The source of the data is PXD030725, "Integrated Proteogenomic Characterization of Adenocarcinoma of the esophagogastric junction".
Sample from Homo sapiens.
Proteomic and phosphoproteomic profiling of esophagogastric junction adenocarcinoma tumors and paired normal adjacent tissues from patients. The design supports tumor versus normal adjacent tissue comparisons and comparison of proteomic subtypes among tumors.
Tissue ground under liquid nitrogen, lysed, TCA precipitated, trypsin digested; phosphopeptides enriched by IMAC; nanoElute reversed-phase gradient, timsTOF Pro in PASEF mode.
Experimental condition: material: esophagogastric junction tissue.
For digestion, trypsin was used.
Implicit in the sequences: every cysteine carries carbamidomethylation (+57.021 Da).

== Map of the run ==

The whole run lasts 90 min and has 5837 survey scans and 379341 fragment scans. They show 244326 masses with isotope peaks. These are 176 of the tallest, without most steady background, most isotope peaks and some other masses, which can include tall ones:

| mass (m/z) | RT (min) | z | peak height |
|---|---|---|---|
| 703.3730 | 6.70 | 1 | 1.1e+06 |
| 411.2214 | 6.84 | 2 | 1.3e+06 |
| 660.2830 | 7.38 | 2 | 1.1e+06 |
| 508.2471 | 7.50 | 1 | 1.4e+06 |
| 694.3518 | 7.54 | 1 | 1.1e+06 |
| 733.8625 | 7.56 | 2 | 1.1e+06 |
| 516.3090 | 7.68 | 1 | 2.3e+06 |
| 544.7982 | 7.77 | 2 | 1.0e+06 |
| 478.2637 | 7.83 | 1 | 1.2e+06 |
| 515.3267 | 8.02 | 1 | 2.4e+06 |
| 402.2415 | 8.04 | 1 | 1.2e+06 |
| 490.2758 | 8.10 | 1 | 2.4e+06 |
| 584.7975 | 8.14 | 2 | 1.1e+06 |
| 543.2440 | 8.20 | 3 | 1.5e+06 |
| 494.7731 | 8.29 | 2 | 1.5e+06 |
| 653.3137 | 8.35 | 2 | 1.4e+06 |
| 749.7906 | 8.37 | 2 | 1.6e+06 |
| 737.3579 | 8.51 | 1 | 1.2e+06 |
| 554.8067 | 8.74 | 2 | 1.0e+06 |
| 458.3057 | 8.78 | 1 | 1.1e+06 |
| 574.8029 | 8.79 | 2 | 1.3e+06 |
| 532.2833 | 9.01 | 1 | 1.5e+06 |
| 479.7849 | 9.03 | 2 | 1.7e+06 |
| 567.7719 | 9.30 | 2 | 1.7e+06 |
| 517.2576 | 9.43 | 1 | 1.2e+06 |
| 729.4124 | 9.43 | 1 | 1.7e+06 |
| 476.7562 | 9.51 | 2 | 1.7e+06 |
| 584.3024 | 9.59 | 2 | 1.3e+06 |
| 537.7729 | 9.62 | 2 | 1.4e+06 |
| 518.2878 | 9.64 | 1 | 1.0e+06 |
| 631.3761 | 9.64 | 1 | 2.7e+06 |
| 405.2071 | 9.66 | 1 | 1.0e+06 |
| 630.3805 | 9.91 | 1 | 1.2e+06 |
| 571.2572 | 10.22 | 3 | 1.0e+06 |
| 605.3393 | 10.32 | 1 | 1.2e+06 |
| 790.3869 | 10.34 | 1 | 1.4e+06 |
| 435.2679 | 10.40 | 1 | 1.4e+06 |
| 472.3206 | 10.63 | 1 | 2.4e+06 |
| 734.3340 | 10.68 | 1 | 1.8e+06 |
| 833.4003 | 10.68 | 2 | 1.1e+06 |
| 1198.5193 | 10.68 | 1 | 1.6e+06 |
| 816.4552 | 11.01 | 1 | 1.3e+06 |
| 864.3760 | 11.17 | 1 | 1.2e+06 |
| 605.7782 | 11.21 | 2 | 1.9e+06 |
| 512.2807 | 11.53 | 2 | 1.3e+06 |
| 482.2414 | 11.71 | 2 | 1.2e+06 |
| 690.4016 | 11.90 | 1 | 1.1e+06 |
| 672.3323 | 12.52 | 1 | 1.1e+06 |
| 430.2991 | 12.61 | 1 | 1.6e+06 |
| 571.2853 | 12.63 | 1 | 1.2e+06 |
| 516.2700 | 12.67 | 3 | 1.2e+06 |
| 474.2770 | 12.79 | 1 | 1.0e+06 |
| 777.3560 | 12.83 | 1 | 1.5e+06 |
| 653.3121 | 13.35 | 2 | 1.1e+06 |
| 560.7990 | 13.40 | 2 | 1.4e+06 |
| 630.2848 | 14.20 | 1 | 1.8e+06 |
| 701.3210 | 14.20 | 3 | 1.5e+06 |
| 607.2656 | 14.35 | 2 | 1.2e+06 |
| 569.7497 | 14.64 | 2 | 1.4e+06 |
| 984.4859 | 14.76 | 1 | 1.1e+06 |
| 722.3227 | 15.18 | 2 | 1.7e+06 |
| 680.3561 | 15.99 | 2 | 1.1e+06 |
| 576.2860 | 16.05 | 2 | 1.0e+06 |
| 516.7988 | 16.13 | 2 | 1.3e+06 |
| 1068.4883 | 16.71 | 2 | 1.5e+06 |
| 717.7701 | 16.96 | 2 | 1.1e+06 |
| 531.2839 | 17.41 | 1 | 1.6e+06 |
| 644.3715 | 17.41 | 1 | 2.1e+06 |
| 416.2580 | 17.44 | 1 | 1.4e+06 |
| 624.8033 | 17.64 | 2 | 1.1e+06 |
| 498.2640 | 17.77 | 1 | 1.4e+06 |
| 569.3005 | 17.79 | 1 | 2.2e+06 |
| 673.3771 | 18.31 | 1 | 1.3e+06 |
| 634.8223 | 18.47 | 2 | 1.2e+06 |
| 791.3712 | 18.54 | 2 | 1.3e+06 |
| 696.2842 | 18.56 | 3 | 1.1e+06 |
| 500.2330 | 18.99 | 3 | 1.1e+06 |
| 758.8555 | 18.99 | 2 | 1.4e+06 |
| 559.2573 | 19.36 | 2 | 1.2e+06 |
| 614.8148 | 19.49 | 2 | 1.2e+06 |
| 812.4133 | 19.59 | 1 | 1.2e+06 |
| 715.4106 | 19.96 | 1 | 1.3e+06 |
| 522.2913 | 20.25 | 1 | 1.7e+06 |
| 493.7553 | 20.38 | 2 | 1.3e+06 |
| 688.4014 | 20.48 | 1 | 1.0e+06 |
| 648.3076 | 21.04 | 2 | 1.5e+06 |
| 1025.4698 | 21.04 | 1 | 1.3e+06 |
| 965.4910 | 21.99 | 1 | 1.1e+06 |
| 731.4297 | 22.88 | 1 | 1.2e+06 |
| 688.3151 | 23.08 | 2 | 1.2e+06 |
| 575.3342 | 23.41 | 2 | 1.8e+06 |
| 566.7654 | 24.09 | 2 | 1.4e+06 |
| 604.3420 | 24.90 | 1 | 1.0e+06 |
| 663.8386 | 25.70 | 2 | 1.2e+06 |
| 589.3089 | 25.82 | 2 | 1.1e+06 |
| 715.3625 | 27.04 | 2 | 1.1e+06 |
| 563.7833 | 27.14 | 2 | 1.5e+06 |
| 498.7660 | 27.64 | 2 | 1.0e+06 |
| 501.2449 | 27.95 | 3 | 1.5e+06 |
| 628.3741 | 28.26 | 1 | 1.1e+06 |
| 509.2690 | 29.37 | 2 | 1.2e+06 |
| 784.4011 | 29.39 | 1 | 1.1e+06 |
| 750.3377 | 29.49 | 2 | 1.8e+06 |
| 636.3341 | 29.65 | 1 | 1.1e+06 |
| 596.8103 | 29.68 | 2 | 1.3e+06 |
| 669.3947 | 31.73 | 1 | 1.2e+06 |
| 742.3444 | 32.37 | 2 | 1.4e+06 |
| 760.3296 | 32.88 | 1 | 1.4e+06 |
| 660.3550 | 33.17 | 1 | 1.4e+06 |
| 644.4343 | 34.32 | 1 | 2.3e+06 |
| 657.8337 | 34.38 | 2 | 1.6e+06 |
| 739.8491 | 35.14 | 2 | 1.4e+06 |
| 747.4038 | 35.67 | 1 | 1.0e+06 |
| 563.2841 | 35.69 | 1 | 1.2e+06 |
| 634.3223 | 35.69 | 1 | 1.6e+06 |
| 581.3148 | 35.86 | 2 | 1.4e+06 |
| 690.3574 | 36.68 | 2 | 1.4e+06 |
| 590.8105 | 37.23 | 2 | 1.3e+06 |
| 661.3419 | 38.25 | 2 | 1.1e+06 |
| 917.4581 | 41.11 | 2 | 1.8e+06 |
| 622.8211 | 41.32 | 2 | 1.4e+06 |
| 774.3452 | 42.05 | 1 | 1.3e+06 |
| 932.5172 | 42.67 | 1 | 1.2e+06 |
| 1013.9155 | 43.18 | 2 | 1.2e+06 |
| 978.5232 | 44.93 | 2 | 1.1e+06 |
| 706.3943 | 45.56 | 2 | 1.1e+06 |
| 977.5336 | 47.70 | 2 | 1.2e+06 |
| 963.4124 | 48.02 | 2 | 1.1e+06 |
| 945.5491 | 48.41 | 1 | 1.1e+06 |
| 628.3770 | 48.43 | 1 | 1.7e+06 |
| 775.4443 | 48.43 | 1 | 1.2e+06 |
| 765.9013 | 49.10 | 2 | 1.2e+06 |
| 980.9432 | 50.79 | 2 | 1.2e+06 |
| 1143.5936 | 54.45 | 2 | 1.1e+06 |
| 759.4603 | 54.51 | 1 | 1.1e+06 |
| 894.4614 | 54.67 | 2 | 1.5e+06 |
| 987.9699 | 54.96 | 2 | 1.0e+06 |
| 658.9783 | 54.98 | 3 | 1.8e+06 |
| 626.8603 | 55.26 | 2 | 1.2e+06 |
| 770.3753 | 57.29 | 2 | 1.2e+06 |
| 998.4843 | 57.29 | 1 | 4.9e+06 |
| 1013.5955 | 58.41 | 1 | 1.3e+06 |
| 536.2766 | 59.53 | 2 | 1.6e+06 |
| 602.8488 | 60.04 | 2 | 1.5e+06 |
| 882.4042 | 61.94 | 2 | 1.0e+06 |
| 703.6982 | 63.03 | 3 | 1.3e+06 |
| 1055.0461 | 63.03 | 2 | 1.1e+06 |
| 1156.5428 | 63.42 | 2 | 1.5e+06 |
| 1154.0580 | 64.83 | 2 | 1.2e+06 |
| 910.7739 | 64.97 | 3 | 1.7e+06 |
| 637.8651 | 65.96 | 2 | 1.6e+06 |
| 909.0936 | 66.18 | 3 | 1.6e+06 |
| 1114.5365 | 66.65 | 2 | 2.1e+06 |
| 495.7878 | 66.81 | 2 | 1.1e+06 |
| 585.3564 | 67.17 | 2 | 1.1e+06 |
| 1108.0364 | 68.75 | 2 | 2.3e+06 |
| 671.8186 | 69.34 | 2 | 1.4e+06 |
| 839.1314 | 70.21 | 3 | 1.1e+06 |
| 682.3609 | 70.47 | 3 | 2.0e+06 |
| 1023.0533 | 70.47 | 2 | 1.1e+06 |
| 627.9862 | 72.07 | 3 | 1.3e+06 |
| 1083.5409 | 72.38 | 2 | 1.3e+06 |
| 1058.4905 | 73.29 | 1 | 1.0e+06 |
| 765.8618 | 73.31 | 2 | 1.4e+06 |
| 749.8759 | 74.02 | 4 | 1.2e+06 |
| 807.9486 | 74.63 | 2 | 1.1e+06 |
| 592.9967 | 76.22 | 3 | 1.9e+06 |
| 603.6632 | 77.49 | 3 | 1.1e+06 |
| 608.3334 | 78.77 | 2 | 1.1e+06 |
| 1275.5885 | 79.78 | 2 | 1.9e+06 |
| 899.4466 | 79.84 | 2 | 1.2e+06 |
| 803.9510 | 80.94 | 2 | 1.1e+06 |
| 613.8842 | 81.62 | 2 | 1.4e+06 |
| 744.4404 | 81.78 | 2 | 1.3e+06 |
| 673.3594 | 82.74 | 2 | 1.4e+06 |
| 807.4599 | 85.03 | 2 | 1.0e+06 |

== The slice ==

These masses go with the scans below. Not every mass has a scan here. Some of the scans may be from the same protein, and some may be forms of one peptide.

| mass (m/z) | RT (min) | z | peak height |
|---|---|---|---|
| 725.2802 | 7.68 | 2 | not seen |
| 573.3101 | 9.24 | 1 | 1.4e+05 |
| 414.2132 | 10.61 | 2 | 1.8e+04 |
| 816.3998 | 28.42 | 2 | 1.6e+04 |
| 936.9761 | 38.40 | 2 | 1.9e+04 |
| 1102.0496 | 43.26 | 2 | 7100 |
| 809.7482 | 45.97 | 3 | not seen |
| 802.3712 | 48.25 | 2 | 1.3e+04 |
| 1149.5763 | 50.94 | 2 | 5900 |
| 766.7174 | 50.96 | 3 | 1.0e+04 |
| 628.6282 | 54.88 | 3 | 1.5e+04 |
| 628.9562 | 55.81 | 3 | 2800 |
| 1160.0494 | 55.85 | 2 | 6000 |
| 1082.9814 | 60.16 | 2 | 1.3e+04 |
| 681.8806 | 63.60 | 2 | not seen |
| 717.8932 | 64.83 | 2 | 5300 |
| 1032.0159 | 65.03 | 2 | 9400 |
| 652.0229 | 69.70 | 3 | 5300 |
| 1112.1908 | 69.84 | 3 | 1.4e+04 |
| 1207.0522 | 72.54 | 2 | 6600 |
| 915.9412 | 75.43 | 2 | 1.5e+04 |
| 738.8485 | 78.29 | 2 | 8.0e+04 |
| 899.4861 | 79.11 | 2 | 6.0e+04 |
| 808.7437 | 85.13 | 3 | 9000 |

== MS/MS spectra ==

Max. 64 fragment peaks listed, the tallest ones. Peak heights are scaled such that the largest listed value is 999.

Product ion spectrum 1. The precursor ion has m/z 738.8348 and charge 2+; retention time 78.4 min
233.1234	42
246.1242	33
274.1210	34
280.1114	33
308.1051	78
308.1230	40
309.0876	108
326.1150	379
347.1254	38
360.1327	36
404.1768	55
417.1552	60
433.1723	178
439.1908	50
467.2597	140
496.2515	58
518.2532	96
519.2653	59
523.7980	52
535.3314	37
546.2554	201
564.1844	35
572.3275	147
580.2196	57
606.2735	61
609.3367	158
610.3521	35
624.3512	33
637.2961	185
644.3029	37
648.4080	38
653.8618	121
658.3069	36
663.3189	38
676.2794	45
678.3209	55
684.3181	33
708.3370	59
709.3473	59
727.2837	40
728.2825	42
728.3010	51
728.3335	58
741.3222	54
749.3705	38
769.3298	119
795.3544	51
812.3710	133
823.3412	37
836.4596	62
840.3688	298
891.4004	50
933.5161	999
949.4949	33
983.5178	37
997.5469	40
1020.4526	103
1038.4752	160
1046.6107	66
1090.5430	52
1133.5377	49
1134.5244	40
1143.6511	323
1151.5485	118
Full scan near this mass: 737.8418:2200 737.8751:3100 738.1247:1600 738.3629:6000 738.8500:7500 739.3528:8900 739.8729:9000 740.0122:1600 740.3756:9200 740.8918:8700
Peptide call: FLYGCQAPTICF (probable)
Peak annotations:
326.1150  y2
439.1908  y3
637.2961  y5
708.3370  y6
769.3298  b6
840.3688  b7
1038.4752  b9
1151.5485  b10
308.1051  y2-18
823.3412  b7-17
1020.4526  b9-18
1133.5377  b10-18
1134.5244  b10-17
812.3710  a7
360.1327  internal CQA
417.1552  internal GCQA

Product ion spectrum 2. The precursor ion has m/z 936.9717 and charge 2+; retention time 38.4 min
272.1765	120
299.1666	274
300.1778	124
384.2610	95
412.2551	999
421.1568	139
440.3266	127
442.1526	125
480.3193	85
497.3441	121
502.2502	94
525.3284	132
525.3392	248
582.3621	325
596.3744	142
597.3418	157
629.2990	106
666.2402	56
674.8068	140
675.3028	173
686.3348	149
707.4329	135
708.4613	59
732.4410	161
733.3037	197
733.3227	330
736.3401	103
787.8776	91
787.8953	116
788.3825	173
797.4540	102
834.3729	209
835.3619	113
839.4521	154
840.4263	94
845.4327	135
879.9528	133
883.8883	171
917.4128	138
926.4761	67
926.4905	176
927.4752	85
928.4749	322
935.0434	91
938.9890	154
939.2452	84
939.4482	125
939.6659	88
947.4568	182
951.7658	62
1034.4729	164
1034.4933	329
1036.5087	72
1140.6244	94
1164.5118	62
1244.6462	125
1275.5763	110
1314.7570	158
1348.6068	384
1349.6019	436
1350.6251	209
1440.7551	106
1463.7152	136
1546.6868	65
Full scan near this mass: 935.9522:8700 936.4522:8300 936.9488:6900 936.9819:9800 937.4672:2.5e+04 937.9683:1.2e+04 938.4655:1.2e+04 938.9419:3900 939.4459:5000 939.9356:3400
Peptide call: GGAIIIGQESITYHNGDK (secure)
Peak annotations:
733.3227  y6
834.3729  y7
947.4568  y8
1034.4933  y9
1348.6068  y12
674.8068  y12^2
787.8953  y14^2
879.9528  y16^2
299.1666  b4
412.2551  b5
525.3392  b6
582.3621  b7
839.4521  b9
926.4905  b10
1140.6244  b12
1440.7551  b14
384.2610  a5
497.3441  a6
928.4749  prec-17^2
675.3028  y12^2 13C
1349.6019  y12 13C

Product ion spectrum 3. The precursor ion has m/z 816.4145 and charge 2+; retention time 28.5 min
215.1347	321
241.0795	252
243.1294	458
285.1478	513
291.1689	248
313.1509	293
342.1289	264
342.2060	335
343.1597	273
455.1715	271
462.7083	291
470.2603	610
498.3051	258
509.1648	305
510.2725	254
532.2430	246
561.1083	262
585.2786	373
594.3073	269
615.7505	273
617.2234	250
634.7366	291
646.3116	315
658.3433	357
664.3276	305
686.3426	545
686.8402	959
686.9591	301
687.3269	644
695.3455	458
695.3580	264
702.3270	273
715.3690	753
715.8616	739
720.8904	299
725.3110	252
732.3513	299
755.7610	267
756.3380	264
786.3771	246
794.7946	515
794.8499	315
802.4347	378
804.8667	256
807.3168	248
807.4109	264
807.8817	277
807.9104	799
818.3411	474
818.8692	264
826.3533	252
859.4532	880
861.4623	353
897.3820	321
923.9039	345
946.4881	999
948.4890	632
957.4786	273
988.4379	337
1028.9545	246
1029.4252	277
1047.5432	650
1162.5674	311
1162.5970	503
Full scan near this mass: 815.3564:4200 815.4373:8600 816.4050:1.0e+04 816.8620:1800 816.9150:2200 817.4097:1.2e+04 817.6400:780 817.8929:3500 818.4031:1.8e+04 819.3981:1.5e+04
Peptide call: IEVQDTSGGTTALRPS (secure)
Peak annotations:
802.4347  y8
859.4532  y9
946.4881  y10
1047.5432  y11
1162.5674  y12
695.3580  y14^2
243.1294  b2
342.2060  b3
470.2603  b4
585.2786  b5
686.3426  b6
715.3690  b14^2
686.8402  y14-17^2
756.3380  b7-17
658.3433  a6
807.4109  prec-18^2
807.9104  prec-17^2
343.1597  internal VQD

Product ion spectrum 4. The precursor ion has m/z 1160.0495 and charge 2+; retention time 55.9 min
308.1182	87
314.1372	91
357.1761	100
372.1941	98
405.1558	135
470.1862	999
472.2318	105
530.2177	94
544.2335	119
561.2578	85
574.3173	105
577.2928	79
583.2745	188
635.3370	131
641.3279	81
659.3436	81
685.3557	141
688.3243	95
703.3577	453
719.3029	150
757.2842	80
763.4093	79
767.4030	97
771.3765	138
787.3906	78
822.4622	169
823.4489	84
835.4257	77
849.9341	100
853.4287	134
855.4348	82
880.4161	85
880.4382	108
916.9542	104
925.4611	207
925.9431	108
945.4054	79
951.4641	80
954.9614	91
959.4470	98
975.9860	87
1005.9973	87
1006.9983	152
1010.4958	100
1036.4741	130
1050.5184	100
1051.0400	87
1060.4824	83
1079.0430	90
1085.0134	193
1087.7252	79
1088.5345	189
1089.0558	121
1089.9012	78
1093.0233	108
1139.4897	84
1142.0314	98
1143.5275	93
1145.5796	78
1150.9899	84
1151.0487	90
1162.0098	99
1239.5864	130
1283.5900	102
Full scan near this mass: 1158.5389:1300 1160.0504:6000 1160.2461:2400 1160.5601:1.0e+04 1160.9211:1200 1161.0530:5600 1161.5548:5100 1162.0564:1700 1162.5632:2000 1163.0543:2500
Peptide call: SLSTTNVFACSDRPTVIYSSN (uncertain)
Peak annotations:
470.1862  y4
583.2745  y5
880.4382  y8
703.3577  b7
925.4611  b17^2
1006.9983  b18^2
1050.5184  b19^2
472.2318  b5-18
685.3557  b7-18
916.9542  b17-17^2
1085.0134  b20-18^2
1151.0487  prec-18^2

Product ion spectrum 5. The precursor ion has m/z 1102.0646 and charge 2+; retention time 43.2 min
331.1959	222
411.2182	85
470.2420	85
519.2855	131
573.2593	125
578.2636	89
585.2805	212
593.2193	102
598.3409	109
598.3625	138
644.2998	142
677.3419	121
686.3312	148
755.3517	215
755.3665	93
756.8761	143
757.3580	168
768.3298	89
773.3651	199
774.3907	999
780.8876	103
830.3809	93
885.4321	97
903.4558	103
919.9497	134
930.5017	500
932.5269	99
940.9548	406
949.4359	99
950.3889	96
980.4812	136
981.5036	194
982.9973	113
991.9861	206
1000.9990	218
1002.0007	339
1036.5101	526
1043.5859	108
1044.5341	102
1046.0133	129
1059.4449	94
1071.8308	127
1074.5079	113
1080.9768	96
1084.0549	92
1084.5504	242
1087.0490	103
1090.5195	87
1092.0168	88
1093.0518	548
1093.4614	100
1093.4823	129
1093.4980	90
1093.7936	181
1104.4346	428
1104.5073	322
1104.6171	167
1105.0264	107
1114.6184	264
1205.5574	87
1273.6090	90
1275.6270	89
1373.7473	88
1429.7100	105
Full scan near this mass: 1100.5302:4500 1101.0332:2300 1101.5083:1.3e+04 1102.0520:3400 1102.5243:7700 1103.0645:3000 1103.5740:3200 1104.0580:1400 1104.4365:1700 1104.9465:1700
Relative to scan 3, this peptide measures about 571.30 Da heavier. Recurring here: scan 3's b5 and b6. Moved by the same mass, divided by the ion's charge: that scan's b14^2 to 1000.9990 (b20^2 here), y8 to 1373.7473 (y14 here).
Peptide call: IEVQDTSGGTTALRPSASTQAL (secure)
Peak annotations:
331.1959  y3
519.2855  y5
677.3419  y7
774.3907  y8
930.5017  y9
1043.5859  y10
1114.6184  y11
1373.7473  y14
585.2805  b5
686.3312  b6
773.3651  b7
830.3809  b8
1273.6090  b13
1429.7100  b14
1000.9990  b20^2
1036.5101  b21^2
757.3580  y8-17
755.3517  b7-18
755.3665  b15-17^2
991.9861  b20-18^2
1093.0518  prec-18^2

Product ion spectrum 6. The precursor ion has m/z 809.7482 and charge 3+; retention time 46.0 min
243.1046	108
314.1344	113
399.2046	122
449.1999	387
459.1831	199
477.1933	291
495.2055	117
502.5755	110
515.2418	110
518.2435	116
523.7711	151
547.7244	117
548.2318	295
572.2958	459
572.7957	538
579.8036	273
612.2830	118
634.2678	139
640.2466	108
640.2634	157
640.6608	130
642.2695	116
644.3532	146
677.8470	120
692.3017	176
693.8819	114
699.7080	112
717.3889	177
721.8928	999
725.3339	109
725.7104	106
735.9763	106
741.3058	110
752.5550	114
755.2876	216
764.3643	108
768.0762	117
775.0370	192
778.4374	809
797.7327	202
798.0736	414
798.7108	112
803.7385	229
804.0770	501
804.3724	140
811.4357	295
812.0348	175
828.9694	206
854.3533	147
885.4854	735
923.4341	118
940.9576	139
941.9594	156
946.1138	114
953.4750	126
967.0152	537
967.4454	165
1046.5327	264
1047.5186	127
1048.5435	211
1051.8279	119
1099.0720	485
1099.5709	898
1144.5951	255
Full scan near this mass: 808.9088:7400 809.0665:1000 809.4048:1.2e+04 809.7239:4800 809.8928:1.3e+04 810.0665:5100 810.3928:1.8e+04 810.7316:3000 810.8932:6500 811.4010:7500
Peptide call: ETTYYDVLGVKPN(+0.98)ATQEELKK (favoured); or ETTYYDVLGVKPNATQ(+0.98)EELKK (outside chance)
The doubt is over which residue is modified.
Peak annotations for the first candidate:
579.8036  y10^2
721.8928  y13^2
778.4374  y14^2
885.4854  y16^2
967.0152  y17^2
1048.5435  y18^2
1099.0720  y19^2
495.2055  b4
314.1344  b3-18
477.1933  b4-18
640.2634  b5-18
755.2876  b6-18
854.3533  b7-18
967.4454  b8-18
803.7385  prec-18^3
804.0770  prec-17^3
642.2695  internal PN(+0.98)ATQE
1099.5709  y19^2 13C

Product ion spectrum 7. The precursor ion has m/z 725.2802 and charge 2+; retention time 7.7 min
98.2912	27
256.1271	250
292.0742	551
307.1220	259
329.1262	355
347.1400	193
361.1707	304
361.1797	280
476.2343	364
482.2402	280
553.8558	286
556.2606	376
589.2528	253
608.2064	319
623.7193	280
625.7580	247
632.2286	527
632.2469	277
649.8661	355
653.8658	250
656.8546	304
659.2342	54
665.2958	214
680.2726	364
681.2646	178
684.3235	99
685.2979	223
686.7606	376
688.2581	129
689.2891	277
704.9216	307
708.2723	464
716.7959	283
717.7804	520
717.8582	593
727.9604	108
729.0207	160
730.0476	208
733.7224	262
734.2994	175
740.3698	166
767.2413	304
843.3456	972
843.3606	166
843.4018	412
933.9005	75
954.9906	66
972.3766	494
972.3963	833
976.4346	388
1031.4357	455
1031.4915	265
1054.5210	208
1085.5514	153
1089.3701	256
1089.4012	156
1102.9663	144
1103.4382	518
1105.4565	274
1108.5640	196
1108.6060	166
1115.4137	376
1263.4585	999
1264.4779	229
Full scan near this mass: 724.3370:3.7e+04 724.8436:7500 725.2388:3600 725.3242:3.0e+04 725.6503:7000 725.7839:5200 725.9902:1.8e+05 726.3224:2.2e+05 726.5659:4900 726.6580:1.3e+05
Peptide call: SVCMECQGHGER (secure)
Peak annotations:
361.1797  y3
843.3456  y7
972.3963  y8
1103.4382  y9
1263.4585  y10
632.2286  y10^2
347.1400  b3
767.2413  b6
1089.4012  b9
665.2958  y6-18
623.7193  y10-17^2
329.1262  b3-18

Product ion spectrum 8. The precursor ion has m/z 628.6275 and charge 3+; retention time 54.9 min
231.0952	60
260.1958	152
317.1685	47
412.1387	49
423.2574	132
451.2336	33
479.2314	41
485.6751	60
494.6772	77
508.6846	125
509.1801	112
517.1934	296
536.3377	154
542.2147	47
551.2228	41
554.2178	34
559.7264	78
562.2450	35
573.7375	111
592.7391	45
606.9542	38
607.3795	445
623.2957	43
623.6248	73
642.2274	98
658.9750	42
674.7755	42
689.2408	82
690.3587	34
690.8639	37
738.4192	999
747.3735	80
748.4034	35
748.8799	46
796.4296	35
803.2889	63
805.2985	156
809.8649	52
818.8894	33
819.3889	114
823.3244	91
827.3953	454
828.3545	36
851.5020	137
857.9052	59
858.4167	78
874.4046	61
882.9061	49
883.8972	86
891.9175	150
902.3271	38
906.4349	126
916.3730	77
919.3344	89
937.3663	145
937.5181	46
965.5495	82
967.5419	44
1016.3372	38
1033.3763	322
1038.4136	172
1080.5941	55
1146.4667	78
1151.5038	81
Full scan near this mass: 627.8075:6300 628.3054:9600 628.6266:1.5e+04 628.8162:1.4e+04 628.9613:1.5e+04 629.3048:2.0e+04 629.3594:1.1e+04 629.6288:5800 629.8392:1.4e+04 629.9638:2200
Peptide call: TECNHYNNIMALYLK (secure)
Peak annotations:
260.1958  y2
423.2574  y3
536.3377  y4
607.3795  y5
738.4192  y6
851.5020  y7
965.5495  y8
690.3587  y11^2
747.3735  y12^2
827.3953  y13^2
891.9175  y14^2
231.0952  b2
642.2274  b5
805.2985  b6
919.3344  b7
1033.3763  b8
517.1934  b8^2
1146.4667  b9
573.7375  b9^2
674.7755  b11^2
818.8894  y13-17^2
882.9061  y14-18^2
1016.3372  b8-17
508.6846  b8-17^2
412.1387  internal CNH
479.2314  internal MALY
690.8639  y11^2 13C

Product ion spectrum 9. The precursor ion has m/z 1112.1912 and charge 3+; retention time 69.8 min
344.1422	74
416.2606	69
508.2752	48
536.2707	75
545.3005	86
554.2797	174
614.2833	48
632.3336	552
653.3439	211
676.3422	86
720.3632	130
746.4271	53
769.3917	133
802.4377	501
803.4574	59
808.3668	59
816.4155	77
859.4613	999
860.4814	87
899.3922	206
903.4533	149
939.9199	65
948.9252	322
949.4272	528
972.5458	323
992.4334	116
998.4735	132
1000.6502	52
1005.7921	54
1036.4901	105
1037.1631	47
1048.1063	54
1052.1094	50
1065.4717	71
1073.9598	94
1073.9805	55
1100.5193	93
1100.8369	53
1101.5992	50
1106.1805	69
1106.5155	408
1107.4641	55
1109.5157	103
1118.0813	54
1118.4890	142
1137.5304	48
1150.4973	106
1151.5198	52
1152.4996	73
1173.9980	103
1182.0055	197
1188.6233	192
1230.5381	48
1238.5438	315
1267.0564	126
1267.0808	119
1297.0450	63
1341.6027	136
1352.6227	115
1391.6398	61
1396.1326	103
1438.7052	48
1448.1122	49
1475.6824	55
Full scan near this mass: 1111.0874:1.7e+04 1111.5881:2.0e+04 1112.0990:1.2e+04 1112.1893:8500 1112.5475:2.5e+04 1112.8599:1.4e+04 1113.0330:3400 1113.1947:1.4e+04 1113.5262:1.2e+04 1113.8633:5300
Peptide call: EVDPLVYNMSHEDPGNVSYSEIGGLSEQIR (secure)
Peak annotations:
416.2606  y3
545.3005  y4
632.3336  y5
802.4377  y7
859.4613  y8
972.5458  y9
1101.5992  y10
1188.6233  y11
676.3422  y12^2
1438.7052  y13
769.3917  y14^2
903.4533  y17^2
1137.5304  y21^2
1341.6027  y24^2
344.1422  b3
554.2797  b5
653.3439  b6
816.4155  b7
899.3922  b16^2
948.9252  b17^2
992.4334  b18^2
1073.9805  b19^2
1182.0055  b21^2
1238.5438  b22^2
1267.0564  b23^2
536.2707  b5-18
939.9199  b17-18^2
1065.4717  b19-17^2
1106.1805  prec-18^3
1106.5155  prec-17^3
949.4272  b17^2 13C

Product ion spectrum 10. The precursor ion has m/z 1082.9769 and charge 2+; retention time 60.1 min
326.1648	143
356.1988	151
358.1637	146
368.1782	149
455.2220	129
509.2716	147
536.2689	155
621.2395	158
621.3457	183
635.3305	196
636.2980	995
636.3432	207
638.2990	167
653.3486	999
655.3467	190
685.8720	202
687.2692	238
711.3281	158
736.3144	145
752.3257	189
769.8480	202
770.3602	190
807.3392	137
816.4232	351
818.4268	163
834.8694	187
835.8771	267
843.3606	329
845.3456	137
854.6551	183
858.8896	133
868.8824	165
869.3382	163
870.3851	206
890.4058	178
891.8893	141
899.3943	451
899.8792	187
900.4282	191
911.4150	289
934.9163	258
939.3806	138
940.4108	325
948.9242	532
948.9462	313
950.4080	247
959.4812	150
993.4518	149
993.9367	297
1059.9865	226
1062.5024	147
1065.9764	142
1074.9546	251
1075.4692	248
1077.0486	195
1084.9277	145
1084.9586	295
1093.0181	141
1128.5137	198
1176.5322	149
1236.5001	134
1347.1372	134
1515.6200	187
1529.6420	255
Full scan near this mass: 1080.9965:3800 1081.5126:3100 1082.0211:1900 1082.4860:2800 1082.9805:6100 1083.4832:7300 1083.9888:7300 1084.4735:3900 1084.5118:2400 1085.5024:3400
Compared with scan 9, the neutral mass is about 1169.61 Da lighter. Recurring here: that scan's b6, b7, b16^2 and b17^2.
Peptide call: EVDPLVYNMSHEDPGNVSY (uncertain)
Peak annotations:
368.1782  y3
636.2980  y6
911.4150  y16^2
653.3486  b6
816.4232  b7
1529.6420  b13
899.3943  b16^2
948.9242  b17^2
536.2689  b5-18
635.3305  b6-18
940.4108  b17-17^2
455.2220  internal PGNVS

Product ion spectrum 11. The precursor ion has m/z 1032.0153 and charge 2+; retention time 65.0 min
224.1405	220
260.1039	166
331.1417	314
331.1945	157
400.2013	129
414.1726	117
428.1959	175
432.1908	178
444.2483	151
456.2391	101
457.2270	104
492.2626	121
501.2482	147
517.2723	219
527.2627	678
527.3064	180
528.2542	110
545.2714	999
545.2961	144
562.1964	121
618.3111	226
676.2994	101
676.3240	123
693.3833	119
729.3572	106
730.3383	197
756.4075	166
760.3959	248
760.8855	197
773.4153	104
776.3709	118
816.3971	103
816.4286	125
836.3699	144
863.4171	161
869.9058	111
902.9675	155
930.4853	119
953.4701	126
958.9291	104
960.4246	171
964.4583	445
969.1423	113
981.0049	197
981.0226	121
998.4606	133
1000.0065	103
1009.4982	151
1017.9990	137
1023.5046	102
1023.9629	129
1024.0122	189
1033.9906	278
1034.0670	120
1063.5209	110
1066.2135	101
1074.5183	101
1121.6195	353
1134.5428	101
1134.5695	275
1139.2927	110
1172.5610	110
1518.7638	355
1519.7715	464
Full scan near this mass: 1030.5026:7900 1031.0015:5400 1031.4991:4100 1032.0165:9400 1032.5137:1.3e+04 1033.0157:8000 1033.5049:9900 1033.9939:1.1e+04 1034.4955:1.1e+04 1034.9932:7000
Peptide call: VCATLPSTVAVTSVCWSPK (secure)
Peak annotations:
331.1945  y3
517.2723  y4
776.3709  y6
863.4171  y7
964.4583  y8
1063.5209  y9
1134.5695  y10
1518.7638  y14
816.4286  y15^2
260.1039  b2
331.1417  b3
432.1908  b4
545.2714  b5
729.3572  b7
414.1726  b4-18
527.2627  b5-18
1023.5046  prec-17^2
1024.0122  prec-17^2 13C
1519.7715  y14 13C

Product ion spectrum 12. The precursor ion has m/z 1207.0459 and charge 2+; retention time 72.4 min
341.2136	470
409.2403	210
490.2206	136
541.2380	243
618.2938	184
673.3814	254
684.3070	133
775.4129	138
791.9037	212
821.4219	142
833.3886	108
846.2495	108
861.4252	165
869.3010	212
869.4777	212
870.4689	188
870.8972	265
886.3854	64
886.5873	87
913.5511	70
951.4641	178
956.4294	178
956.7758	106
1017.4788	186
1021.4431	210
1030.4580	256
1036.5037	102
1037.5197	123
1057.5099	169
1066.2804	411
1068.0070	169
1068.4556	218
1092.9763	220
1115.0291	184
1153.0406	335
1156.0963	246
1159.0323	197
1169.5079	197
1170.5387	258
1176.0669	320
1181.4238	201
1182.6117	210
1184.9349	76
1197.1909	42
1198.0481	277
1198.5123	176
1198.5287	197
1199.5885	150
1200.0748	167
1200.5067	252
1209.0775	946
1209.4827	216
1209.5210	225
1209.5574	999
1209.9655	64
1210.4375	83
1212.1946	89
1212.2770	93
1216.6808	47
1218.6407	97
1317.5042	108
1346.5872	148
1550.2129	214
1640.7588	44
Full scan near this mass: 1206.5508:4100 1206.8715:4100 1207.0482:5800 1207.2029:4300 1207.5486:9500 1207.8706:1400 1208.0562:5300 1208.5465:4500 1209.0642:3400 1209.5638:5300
Peptide call: no confident match

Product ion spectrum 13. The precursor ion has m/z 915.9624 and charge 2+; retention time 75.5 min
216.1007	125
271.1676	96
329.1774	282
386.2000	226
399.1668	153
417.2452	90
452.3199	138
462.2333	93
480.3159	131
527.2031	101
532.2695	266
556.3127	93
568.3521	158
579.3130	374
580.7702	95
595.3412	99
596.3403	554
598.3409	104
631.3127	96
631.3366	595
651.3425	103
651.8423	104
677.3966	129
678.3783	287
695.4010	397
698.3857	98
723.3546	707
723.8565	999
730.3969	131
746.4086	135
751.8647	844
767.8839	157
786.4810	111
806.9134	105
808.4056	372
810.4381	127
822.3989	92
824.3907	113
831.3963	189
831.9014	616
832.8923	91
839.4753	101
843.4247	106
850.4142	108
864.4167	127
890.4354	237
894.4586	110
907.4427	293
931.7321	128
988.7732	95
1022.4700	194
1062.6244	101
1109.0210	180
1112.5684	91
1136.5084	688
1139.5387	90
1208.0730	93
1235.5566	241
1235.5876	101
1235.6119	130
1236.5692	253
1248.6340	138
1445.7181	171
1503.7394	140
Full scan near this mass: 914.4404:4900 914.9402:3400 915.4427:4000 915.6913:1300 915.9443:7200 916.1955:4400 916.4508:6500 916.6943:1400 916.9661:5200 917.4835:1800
Peptide call: TNLGPIVDMCVVDLER (secure)
Peak annotations:
417.2452  y3
532.2695  y4
631.3366  y5
730.3969  y6
890.4354  y7
1136.5084  y9
1235.5876  y10
1445.7181  y12
723.3546  y12^2
751.8647  y13^2
808.4056  y14^2
216.1007  b2
329.1774  b3
386.2000  b4
596.3403  b6
695.4010  b7
810.4381  b8
579.3130  b6-17
677.3966  b7-18
678.3783  b7-17
907.4427  prec-17^2
723.8565  y12^2 13C

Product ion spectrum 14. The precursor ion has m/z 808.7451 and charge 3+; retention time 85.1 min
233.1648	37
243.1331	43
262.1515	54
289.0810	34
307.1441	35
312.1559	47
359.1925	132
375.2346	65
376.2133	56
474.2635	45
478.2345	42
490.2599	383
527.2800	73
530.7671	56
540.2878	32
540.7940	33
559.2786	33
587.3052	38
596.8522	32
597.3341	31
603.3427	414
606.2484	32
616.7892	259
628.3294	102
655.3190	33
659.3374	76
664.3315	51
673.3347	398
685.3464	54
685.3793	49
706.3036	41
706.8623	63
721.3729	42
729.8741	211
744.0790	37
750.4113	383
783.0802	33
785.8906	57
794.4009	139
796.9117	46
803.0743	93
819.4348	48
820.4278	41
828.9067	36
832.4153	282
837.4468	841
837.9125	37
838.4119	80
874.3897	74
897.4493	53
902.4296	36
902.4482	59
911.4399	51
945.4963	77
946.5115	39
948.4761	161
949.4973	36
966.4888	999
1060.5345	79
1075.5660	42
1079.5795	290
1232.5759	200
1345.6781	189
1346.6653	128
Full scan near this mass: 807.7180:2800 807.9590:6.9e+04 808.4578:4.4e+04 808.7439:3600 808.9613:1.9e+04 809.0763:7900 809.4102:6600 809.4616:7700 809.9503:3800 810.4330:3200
Peptide call: KTEPATGFIDGDLIESFLDISR (secure)
Peak annotations:
262.1515  y2
375.2346  y3
490.2599  y4
603.3427  y5
750.4113  y6
837.4468  y7
966.4888  y8
1079.5795  y9
540.2878  y9^2
796.9117  y14^2
359.1925  b3
527.2800  b5
628.3294  b6
685.3464  b7
832.4153  b8
945.4963  b9
1060.5345  b10
530.7671  b10^2
559.2786  b11^2
1232.5759  b12
616.7892  b12^2
1345.6781  b13
673.3347  b13^2
729.8741  b14^2
794.4009  b15^2
837.9125  b16^2
911.4399  b17^2
819.4348  y7-18
820.4278  y7-17
948.4761  y8-18
664.3315  b13-18^2
721.3729  b14-17^2
785.8906  b15-17^2
828.9067  b16-18^2
902.4482  b17-18^2
803.0743  prec-17^3
243.1331  internal IE
540.7940  y9^2 13C

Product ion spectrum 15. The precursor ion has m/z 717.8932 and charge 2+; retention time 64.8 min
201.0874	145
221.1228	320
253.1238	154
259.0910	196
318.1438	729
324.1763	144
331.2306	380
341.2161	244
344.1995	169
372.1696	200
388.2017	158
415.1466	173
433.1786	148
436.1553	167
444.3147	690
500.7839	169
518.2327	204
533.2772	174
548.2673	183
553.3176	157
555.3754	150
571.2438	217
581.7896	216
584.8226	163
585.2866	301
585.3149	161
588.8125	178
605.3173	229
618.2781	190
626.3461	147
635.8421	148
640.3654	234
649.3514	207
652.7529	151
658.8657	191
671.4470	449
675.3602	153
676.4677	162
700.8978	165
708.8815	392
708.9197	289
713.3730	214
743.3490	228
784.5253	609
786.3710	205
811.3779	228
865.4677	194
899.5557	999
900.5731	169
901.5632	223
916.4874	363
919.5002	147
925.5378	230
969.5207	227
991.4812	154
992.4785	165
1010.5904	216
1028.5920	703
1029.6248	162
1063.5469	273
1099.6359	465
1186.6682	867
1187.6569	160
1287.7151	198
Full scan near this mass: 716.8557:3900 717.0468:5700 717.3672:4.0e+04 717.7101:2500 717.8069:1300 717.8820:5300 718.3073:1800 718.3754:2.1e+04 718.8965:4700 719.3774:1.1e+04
Peptide call: FTSAEDLNLLIAK (secure)
Peak annotations:
331.2306  y3
444.3147  y4
671.4470  y6
784.5253  y7
899.5557  y8
1028.5920  y9
1099.6359  y10
1186.6682  y11
1287.7151  y12
991.4812  b9
1010.5904  y9-18
584.8226  y11-18^2
585.3149  y11-17^2
635.8421  y12-17^2
318.1438  b3-18
518.2327  b5-18
708.8815  prec-18^2
201.0874  internal AE
341.2161  internal LNL
992.4785  b9 13C

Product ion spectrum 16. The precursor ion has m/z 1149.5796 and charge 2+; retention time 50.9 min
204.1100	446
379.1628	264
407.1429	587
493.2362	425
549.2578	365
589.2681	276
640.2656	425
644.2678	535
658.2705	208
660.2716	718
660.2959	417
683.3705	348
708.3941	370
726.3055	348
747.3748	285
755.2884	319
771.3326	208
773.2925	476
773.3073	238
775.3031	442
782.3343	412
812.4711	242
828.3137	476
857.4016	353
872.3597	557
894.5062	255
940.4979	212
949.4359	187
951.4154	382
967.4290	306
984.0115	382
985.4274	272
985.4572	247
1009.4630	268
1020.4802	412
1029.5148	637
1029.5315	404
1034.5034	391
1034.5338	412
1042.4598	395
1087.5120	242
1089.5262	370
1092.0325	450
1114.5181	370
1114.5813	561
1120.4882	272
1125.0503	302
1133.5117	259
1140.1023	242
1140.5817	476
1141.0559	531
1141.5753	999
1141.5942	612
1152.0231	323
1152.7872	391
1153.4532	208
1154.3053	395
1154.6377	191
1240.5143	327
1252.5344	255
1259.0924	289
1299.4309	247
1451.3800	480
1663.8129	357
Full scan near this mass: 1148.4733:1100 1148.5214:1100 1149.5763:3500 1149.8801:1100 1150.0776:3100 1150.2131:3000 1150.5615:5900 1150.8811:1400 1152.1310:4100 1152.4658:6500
Peptide call: ETTYYDVLGVKPNATQEELK (probable)
Peak annotations:
747.3748  y6
1029.5148  y9
984.0115  y17^2
1034.5338  y18^2
658.2705  b5
773.2925  b6
872.3597  b7
985.4572  b8
1042.4598  b9
640.2656  b5-18
755.2884  b6-18
967.4290  b8-18
1140.5817  prec-18^2
1141.0559  prec-17^2

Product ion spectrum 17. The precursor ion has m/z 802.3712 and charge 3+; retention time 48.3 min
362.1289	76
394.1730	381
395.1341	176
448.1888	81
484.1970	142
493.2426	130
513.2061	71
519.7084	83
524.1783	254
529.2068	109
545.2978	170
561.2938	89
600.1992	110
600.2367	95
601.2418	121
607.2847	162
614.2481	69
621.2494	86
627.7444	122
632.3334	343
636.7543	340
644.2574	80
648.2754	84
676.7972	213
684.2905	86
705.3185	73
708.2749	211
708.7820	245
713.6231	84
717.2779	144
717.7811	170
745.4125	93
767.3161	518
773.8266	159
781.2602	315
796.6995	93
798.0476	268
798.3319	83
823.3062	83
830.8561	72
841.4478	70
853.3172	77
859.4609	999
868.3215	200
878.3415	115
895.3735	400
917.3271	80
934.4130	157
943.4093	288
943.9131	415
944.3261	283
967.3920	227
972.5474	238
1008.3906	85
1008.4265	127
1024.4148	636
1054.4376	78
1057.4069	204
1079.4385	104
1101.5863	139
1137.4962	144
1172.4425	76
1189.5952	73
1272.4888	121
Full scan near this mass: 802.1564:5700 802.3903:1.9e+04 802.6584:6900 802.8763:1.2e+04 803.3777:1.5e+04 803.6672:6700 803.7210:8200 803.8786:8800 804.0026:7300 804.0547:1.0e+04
Compared with scan 9, this peptide measures about 929.46 Da lighter. Recurring here: that scan's y4, y5, y8, y9 and y10. Moved by the same mass, divided by the ion's charge: that scan's b17^2 to 484.1970 (b9^2 here), b21^2 to 717.2779 (b13^2 here), b22^2 to 773.8266 (b14^2 here).
Peptide call: MSHEDPGNVSYSEIGGLSEQIR (probable)
Peak annotations:
545.2978  y4
632.3334  y5
745.4125  y6
859.4609  y8
972.5474  y9
1101.5863  y10
600.1992  b5
868.3215  b8
967.3920  b9
484.1970  b9^2
1054.4376  b10
717.2779  b13^2
773.8266  b14^2
830.8561  b16^2
841.4478  y8-18
600.2367  b11-18^2
644.2574  b12-17^2
708.2749  b13-18^2
708.7820  b13-17^2
796.6995  prec-17^3
717.7811  b13^2 13C

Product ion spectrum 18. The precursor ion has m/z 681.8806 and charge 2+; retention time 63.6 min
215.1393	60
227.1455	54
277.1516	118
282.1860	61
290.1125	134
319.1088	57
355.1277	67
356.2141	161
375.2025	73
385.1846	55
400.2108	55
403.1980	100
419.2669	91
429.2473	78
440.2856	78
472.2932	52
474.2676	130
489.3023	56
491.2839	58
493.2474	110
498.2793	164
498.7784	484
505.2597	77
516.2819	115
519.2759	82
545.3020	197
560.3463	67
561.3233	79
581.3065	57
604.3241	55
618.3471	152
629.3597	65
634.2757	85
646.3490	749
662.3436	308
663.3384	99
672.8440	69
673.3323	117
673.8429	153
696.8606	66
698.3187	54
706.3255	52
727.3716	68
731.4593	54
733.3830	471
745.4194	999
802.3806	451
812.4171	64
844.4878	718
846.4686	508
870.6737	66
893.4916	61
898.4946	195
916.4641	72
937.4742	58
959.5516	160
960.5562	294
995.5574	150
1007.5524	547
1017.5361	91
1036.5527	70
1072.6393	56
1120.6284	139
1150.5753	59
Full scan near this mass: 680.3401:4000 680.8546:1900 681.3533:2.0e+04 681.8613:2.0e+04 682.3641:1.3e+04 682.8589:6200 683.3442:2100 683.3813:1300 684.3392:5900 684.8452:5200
Peptide call: LEIYVVTAEGLR (secure)
Peak annotations:
474.2676  y4
545.3020  y5
646.3490  y6
745.4194  y7
844.4878  y8
1007.5524  y9
1120.6284  y10
356.2141  b3
519.2759  b4
618.3471  b5
215.1393  a2
491.2839  a4
505.2597  internal EIYV

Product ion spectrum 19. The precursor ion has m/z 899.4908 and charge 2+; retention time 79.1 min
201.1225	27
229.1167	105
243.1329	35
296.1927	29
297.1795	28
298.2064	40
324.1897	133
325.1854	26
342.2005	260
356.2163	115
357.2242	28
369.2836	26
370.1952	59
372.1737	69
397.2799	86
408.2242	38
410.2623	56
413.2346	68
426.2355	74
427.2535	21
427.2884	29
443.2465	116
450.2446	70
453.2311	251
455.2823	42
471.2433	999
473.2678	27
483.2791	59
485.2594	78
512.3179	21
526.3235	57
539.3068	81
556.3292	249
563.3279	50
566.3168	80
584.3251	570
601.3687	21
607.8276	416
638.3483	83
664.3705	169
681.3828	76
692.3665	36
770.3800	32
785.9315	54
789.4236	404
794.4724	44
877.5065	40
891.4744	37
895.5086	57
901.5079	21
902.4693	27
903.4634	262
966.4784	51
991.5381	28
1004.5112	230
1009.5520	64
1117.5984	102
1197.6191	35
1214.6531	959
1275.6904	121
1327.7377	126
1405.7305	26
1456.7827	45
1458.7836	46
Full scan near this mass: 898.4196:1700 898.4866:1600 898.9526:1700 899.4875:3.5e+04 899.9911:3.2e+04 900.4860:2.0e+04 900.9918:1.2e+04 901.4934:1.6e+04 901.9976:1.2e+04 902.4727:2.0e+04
Peptide call: EVIELPLTNPELFQR (secure)
Peak annotations:
450.2446  y3
563.3279  y4
692.3665  y5
789.4236  y6
903.4634  y7
1004.5112  y8
1117.5984  y9
1214.6531  y10
607.8276  y10^2
1327.7377  y11
664.3705  y11^2
1456.7827  y12
229.1167  b2
342.2005  b3
471.2433  b4
584.3251  b5
681.3828  b6
794.4724  b7
895.5086  b8
1009.5520  b9
1197.6191  y10-17
324.1897  b3-18
453.2311  b4-18
566.3168  b5-18
877.5065  b8-18
991.5381  b9-18
201.1225  a2
443.2465  a4
556.3292  a5
243.1329  internal IE
356.2163  internal IEL
426.2355  internal PLTN
455.2823  internal VIEL

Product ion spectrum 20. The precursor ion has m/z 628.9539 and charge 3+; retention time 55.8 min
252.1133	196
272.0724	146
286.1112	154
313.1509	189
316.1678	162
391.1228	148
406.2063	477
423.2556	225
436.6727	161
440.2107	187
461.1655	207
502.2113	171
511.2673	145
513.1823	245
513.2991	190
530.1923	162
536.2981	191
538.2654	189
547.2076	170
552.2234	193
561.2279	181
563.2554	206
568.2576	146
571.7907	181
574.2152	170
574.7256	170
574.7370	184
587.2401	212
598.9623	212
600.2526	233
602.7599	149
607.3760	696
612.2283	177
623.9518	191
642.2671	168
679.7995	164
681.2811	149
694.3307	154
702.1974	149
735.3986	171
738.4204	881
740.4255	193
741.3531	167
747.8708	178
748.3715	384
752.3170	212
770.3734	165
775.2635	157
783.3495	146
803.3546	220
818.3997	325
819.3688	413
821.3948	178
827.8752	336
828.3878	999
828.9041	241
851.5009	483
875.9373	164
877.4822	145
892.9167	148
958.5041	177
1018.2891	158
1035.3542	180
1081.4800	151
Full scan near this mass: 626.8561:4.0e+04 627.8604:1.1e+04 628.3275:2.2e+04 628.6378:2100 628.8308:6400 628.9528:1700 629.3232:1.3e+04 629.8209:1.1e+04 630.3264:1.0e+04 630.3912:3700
Peptide call: TECNHYNN(+0.98)IMALYLK (outside chance); or TECN(+0.98)HYNNIMALYLK (outside chance); or TECNHYN(+0.98)NIMALYLK (outside chance)
The doubt is over which residue is modified.
Peak annotations for the first candidate:
423.2556  y3
607.3760  y5
738.4204  y6
851.5009  y7
747.8708  y12^2
827.8752  y13^2
391.1228  b3
574.2152  b9^2
819.3688  y13-17^2
316.1678  internal IMA
530.1923  internal HYNN(+0.98)

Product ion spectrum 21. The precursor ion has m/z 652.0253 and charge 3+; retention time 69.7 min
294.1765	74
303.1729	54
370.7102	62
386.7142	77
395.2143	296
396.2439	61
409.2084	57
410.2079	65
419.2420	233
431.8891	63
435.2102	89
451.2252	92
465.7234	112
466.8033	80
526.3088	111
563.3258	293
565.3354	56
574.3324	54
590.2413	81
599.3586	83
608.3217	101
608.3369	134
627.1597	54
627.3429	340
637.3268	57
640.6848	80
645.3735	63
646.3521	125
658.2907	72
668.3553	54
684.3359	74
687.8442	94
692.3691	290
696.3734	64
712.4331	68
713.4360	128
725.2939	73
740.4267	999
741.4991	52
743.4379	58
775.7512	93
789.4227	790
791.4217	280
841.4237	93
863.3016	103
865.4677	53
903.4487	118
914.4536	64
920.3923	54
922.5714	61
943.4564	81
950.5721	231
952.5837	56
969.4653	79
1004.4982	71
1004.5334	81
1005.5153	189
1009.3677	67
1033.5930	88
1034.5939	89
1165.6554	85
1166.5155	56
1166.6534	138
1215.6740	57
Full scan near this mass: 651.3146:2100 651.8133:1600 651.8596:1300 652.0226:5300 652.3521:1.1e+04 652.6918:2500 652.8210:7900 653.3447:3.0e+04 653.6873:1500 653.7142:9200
Relative to scan 19, this peptide measures about 156.09 Da heavier. Recurring here: scan 19's y4, y5, y6 and y8. Shifted by that mass: scan 19's b4 to 627.3429 (b5 here), b5 to 740.4267 (b6 here), b7 to 950.5721 (b8 here), b9 to 1165.6554 (b10 here).
Peptide call: REVIELPLTNPELFQR (secure)
Peak annotations:
303.1729  y2
563.3258  y4
692.3691  y5
789.4227  y6
395.2143  y6^2
1004.4982  y8
627.3429  b5
740.4267  b6
419.2420  b7^2
950.5721  b8
526.3088  b9^2
1165.6554  b10
696.3734  b12^2
1033.5930  b9-18
1034.5939  b9-17
574.3324  b10-18^2
712.4331  a6
922.5714  a8
646.3521  prec-17^3

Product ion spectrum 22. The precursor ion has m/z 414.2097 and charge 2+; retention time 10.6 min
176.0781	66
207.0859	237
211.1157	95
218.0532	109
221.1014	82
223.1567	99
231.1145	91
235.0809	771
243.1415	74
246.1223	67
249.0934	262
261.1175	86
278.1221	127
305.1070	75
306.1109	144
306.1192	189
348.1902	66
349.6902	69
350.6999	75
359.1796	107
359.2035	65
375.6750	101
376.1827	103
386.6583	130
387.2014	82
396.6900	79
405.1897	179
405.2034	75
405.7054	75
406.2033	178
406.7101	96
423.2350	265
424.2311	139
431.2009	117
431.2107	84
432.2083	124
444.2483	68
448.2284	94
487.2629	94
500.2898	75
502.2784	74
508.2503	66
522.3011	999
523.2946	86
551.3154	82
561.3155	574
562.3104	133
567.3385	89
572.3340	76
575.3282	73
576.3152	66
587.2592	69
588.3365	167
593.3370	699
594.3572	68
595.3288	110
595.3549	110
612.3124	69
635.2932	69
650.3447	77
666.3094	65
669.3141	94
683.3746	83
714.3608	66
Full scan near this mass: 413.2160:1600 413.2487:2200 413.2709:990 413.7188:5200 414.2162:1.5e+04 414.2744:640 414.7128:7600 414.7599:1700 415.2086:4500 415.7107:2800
Peptide call: D(-18.01)HAVFTR (favoured)
Peak annotations:
423.2350  y3
522.3011  y4
593.3370  y5
235.0809  b2
306.1192  b3
405.1897  b4
406.2033  y3-17
575.3282  y5-18
576.3152  y5-17
635.2932  b6-18
207.0859  a2
278.1221  a3
405.2034  prec-18^2
405.7054  prec-17^2
348.1902  internal VFT

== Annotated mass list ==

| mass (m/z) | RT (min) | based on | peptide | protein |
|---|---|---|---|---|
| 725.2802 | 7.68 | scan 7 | SVCMECQGHGER | DNAJA1 |
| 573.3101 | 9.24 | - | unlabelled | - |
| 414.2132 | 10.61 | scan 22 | D(-18.01)HAVFTR (uncertain) | DNAJA1, if the peptide is right |
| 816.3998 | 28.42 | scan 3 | IEVQDTSGGTTALRPS | DDB1 |
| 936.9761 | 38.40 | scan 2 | GGAIIIGQESITYHNGDK | DDB1 |
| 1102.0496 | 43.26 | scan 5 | IEVQDTSGGTTALRPSASTQAL | DDB1 |
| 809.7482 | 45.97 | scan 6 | ETTYYDVLGVKPN(+0.98)ATQEELKK (site uncertain) | DNAJA1 |
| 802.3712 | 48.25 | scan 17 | MSHEDPGNVSYSEIGGLSEQIR | PSMC6 |
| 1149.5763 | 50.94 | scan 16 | ETTYYDVLGVKPNATQEELK | DNAJA1 |
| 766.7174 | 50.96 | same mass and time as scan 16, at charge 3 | ETTYYDVLGVKPNATQEELK | DNAJA1 |
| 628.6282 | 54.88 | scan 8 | TECNHYNNIMALYLK | DDB1 |
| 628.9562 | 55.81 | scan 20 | TECNHYNN(+0.98)IMALYLK (only a guess) | DDB1, if the peptide is right |
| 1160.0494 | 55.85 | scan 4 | SLSTTNVFACSDRPTVIYSSN (uncertain) | DDB1, if the peptide is right |
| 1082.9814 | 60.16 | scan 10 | EVDPLVYNMSHEDPGNVSY (uncertain) | PSMC6, if the peptide is right |
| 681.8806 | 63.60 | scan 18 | LEIYVVTAEGLR | DDB1 |
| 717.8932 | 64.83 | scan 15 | FTSAEDLNLLIAK | DDB1 |
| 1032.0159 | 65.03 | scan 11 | VCATLPSTVAVTSVCWSPK | NUP214 |
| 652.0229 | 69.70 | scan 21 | REVIELPLTNPELFQR | PSMC6 |
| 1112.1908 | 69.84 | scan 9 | EVDPLVYNMSHEDPGNVSYSEIGGLSEQIR | PSMC6 |
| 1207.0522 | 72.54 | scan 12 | unlabelled | - |
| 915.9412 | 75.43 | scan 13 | TNLGPIVDMCVVDLER | DDB1 |
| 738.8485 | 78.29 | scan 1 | FLYGCQAPTICF | DDB1 |
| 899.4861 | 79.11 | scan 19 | EVIELPLTNPELFQR | PSMC6 |
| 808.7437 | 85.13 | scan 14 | KTEPATGFIDGDLIESFLDISR | DDB1 |

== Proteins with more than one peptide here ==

- Scans 1, 2, 3, 5, 8, 13, 14, 15 and 18: 9 peptides of DNA damage-binding protein 1 (DDB1, Q16531). These scans cover residues 23-35, 39-50, 169-180, 227-244, 354-369, 740-761, 901-915 and 1081-1102 of its 1140 residues. Scans 4 and 20 may belong here too.
- Scans 6, 7 and 16: 3 peptides of DnaJ homolog subfamily A member 1 (DNAJA1, P31689). These scans cover residues 4-24 and 175-186 of its 397 residues. Scan 22 may belong here too.
- Scans 9, 17, 19 and 21: 4 peptides of 26S proteasome regulatory subunit 10B (PSMC6, P62333). These scans cover residues 114-143 and 146-161 of its 389 residues. Scan 10 may belong here too.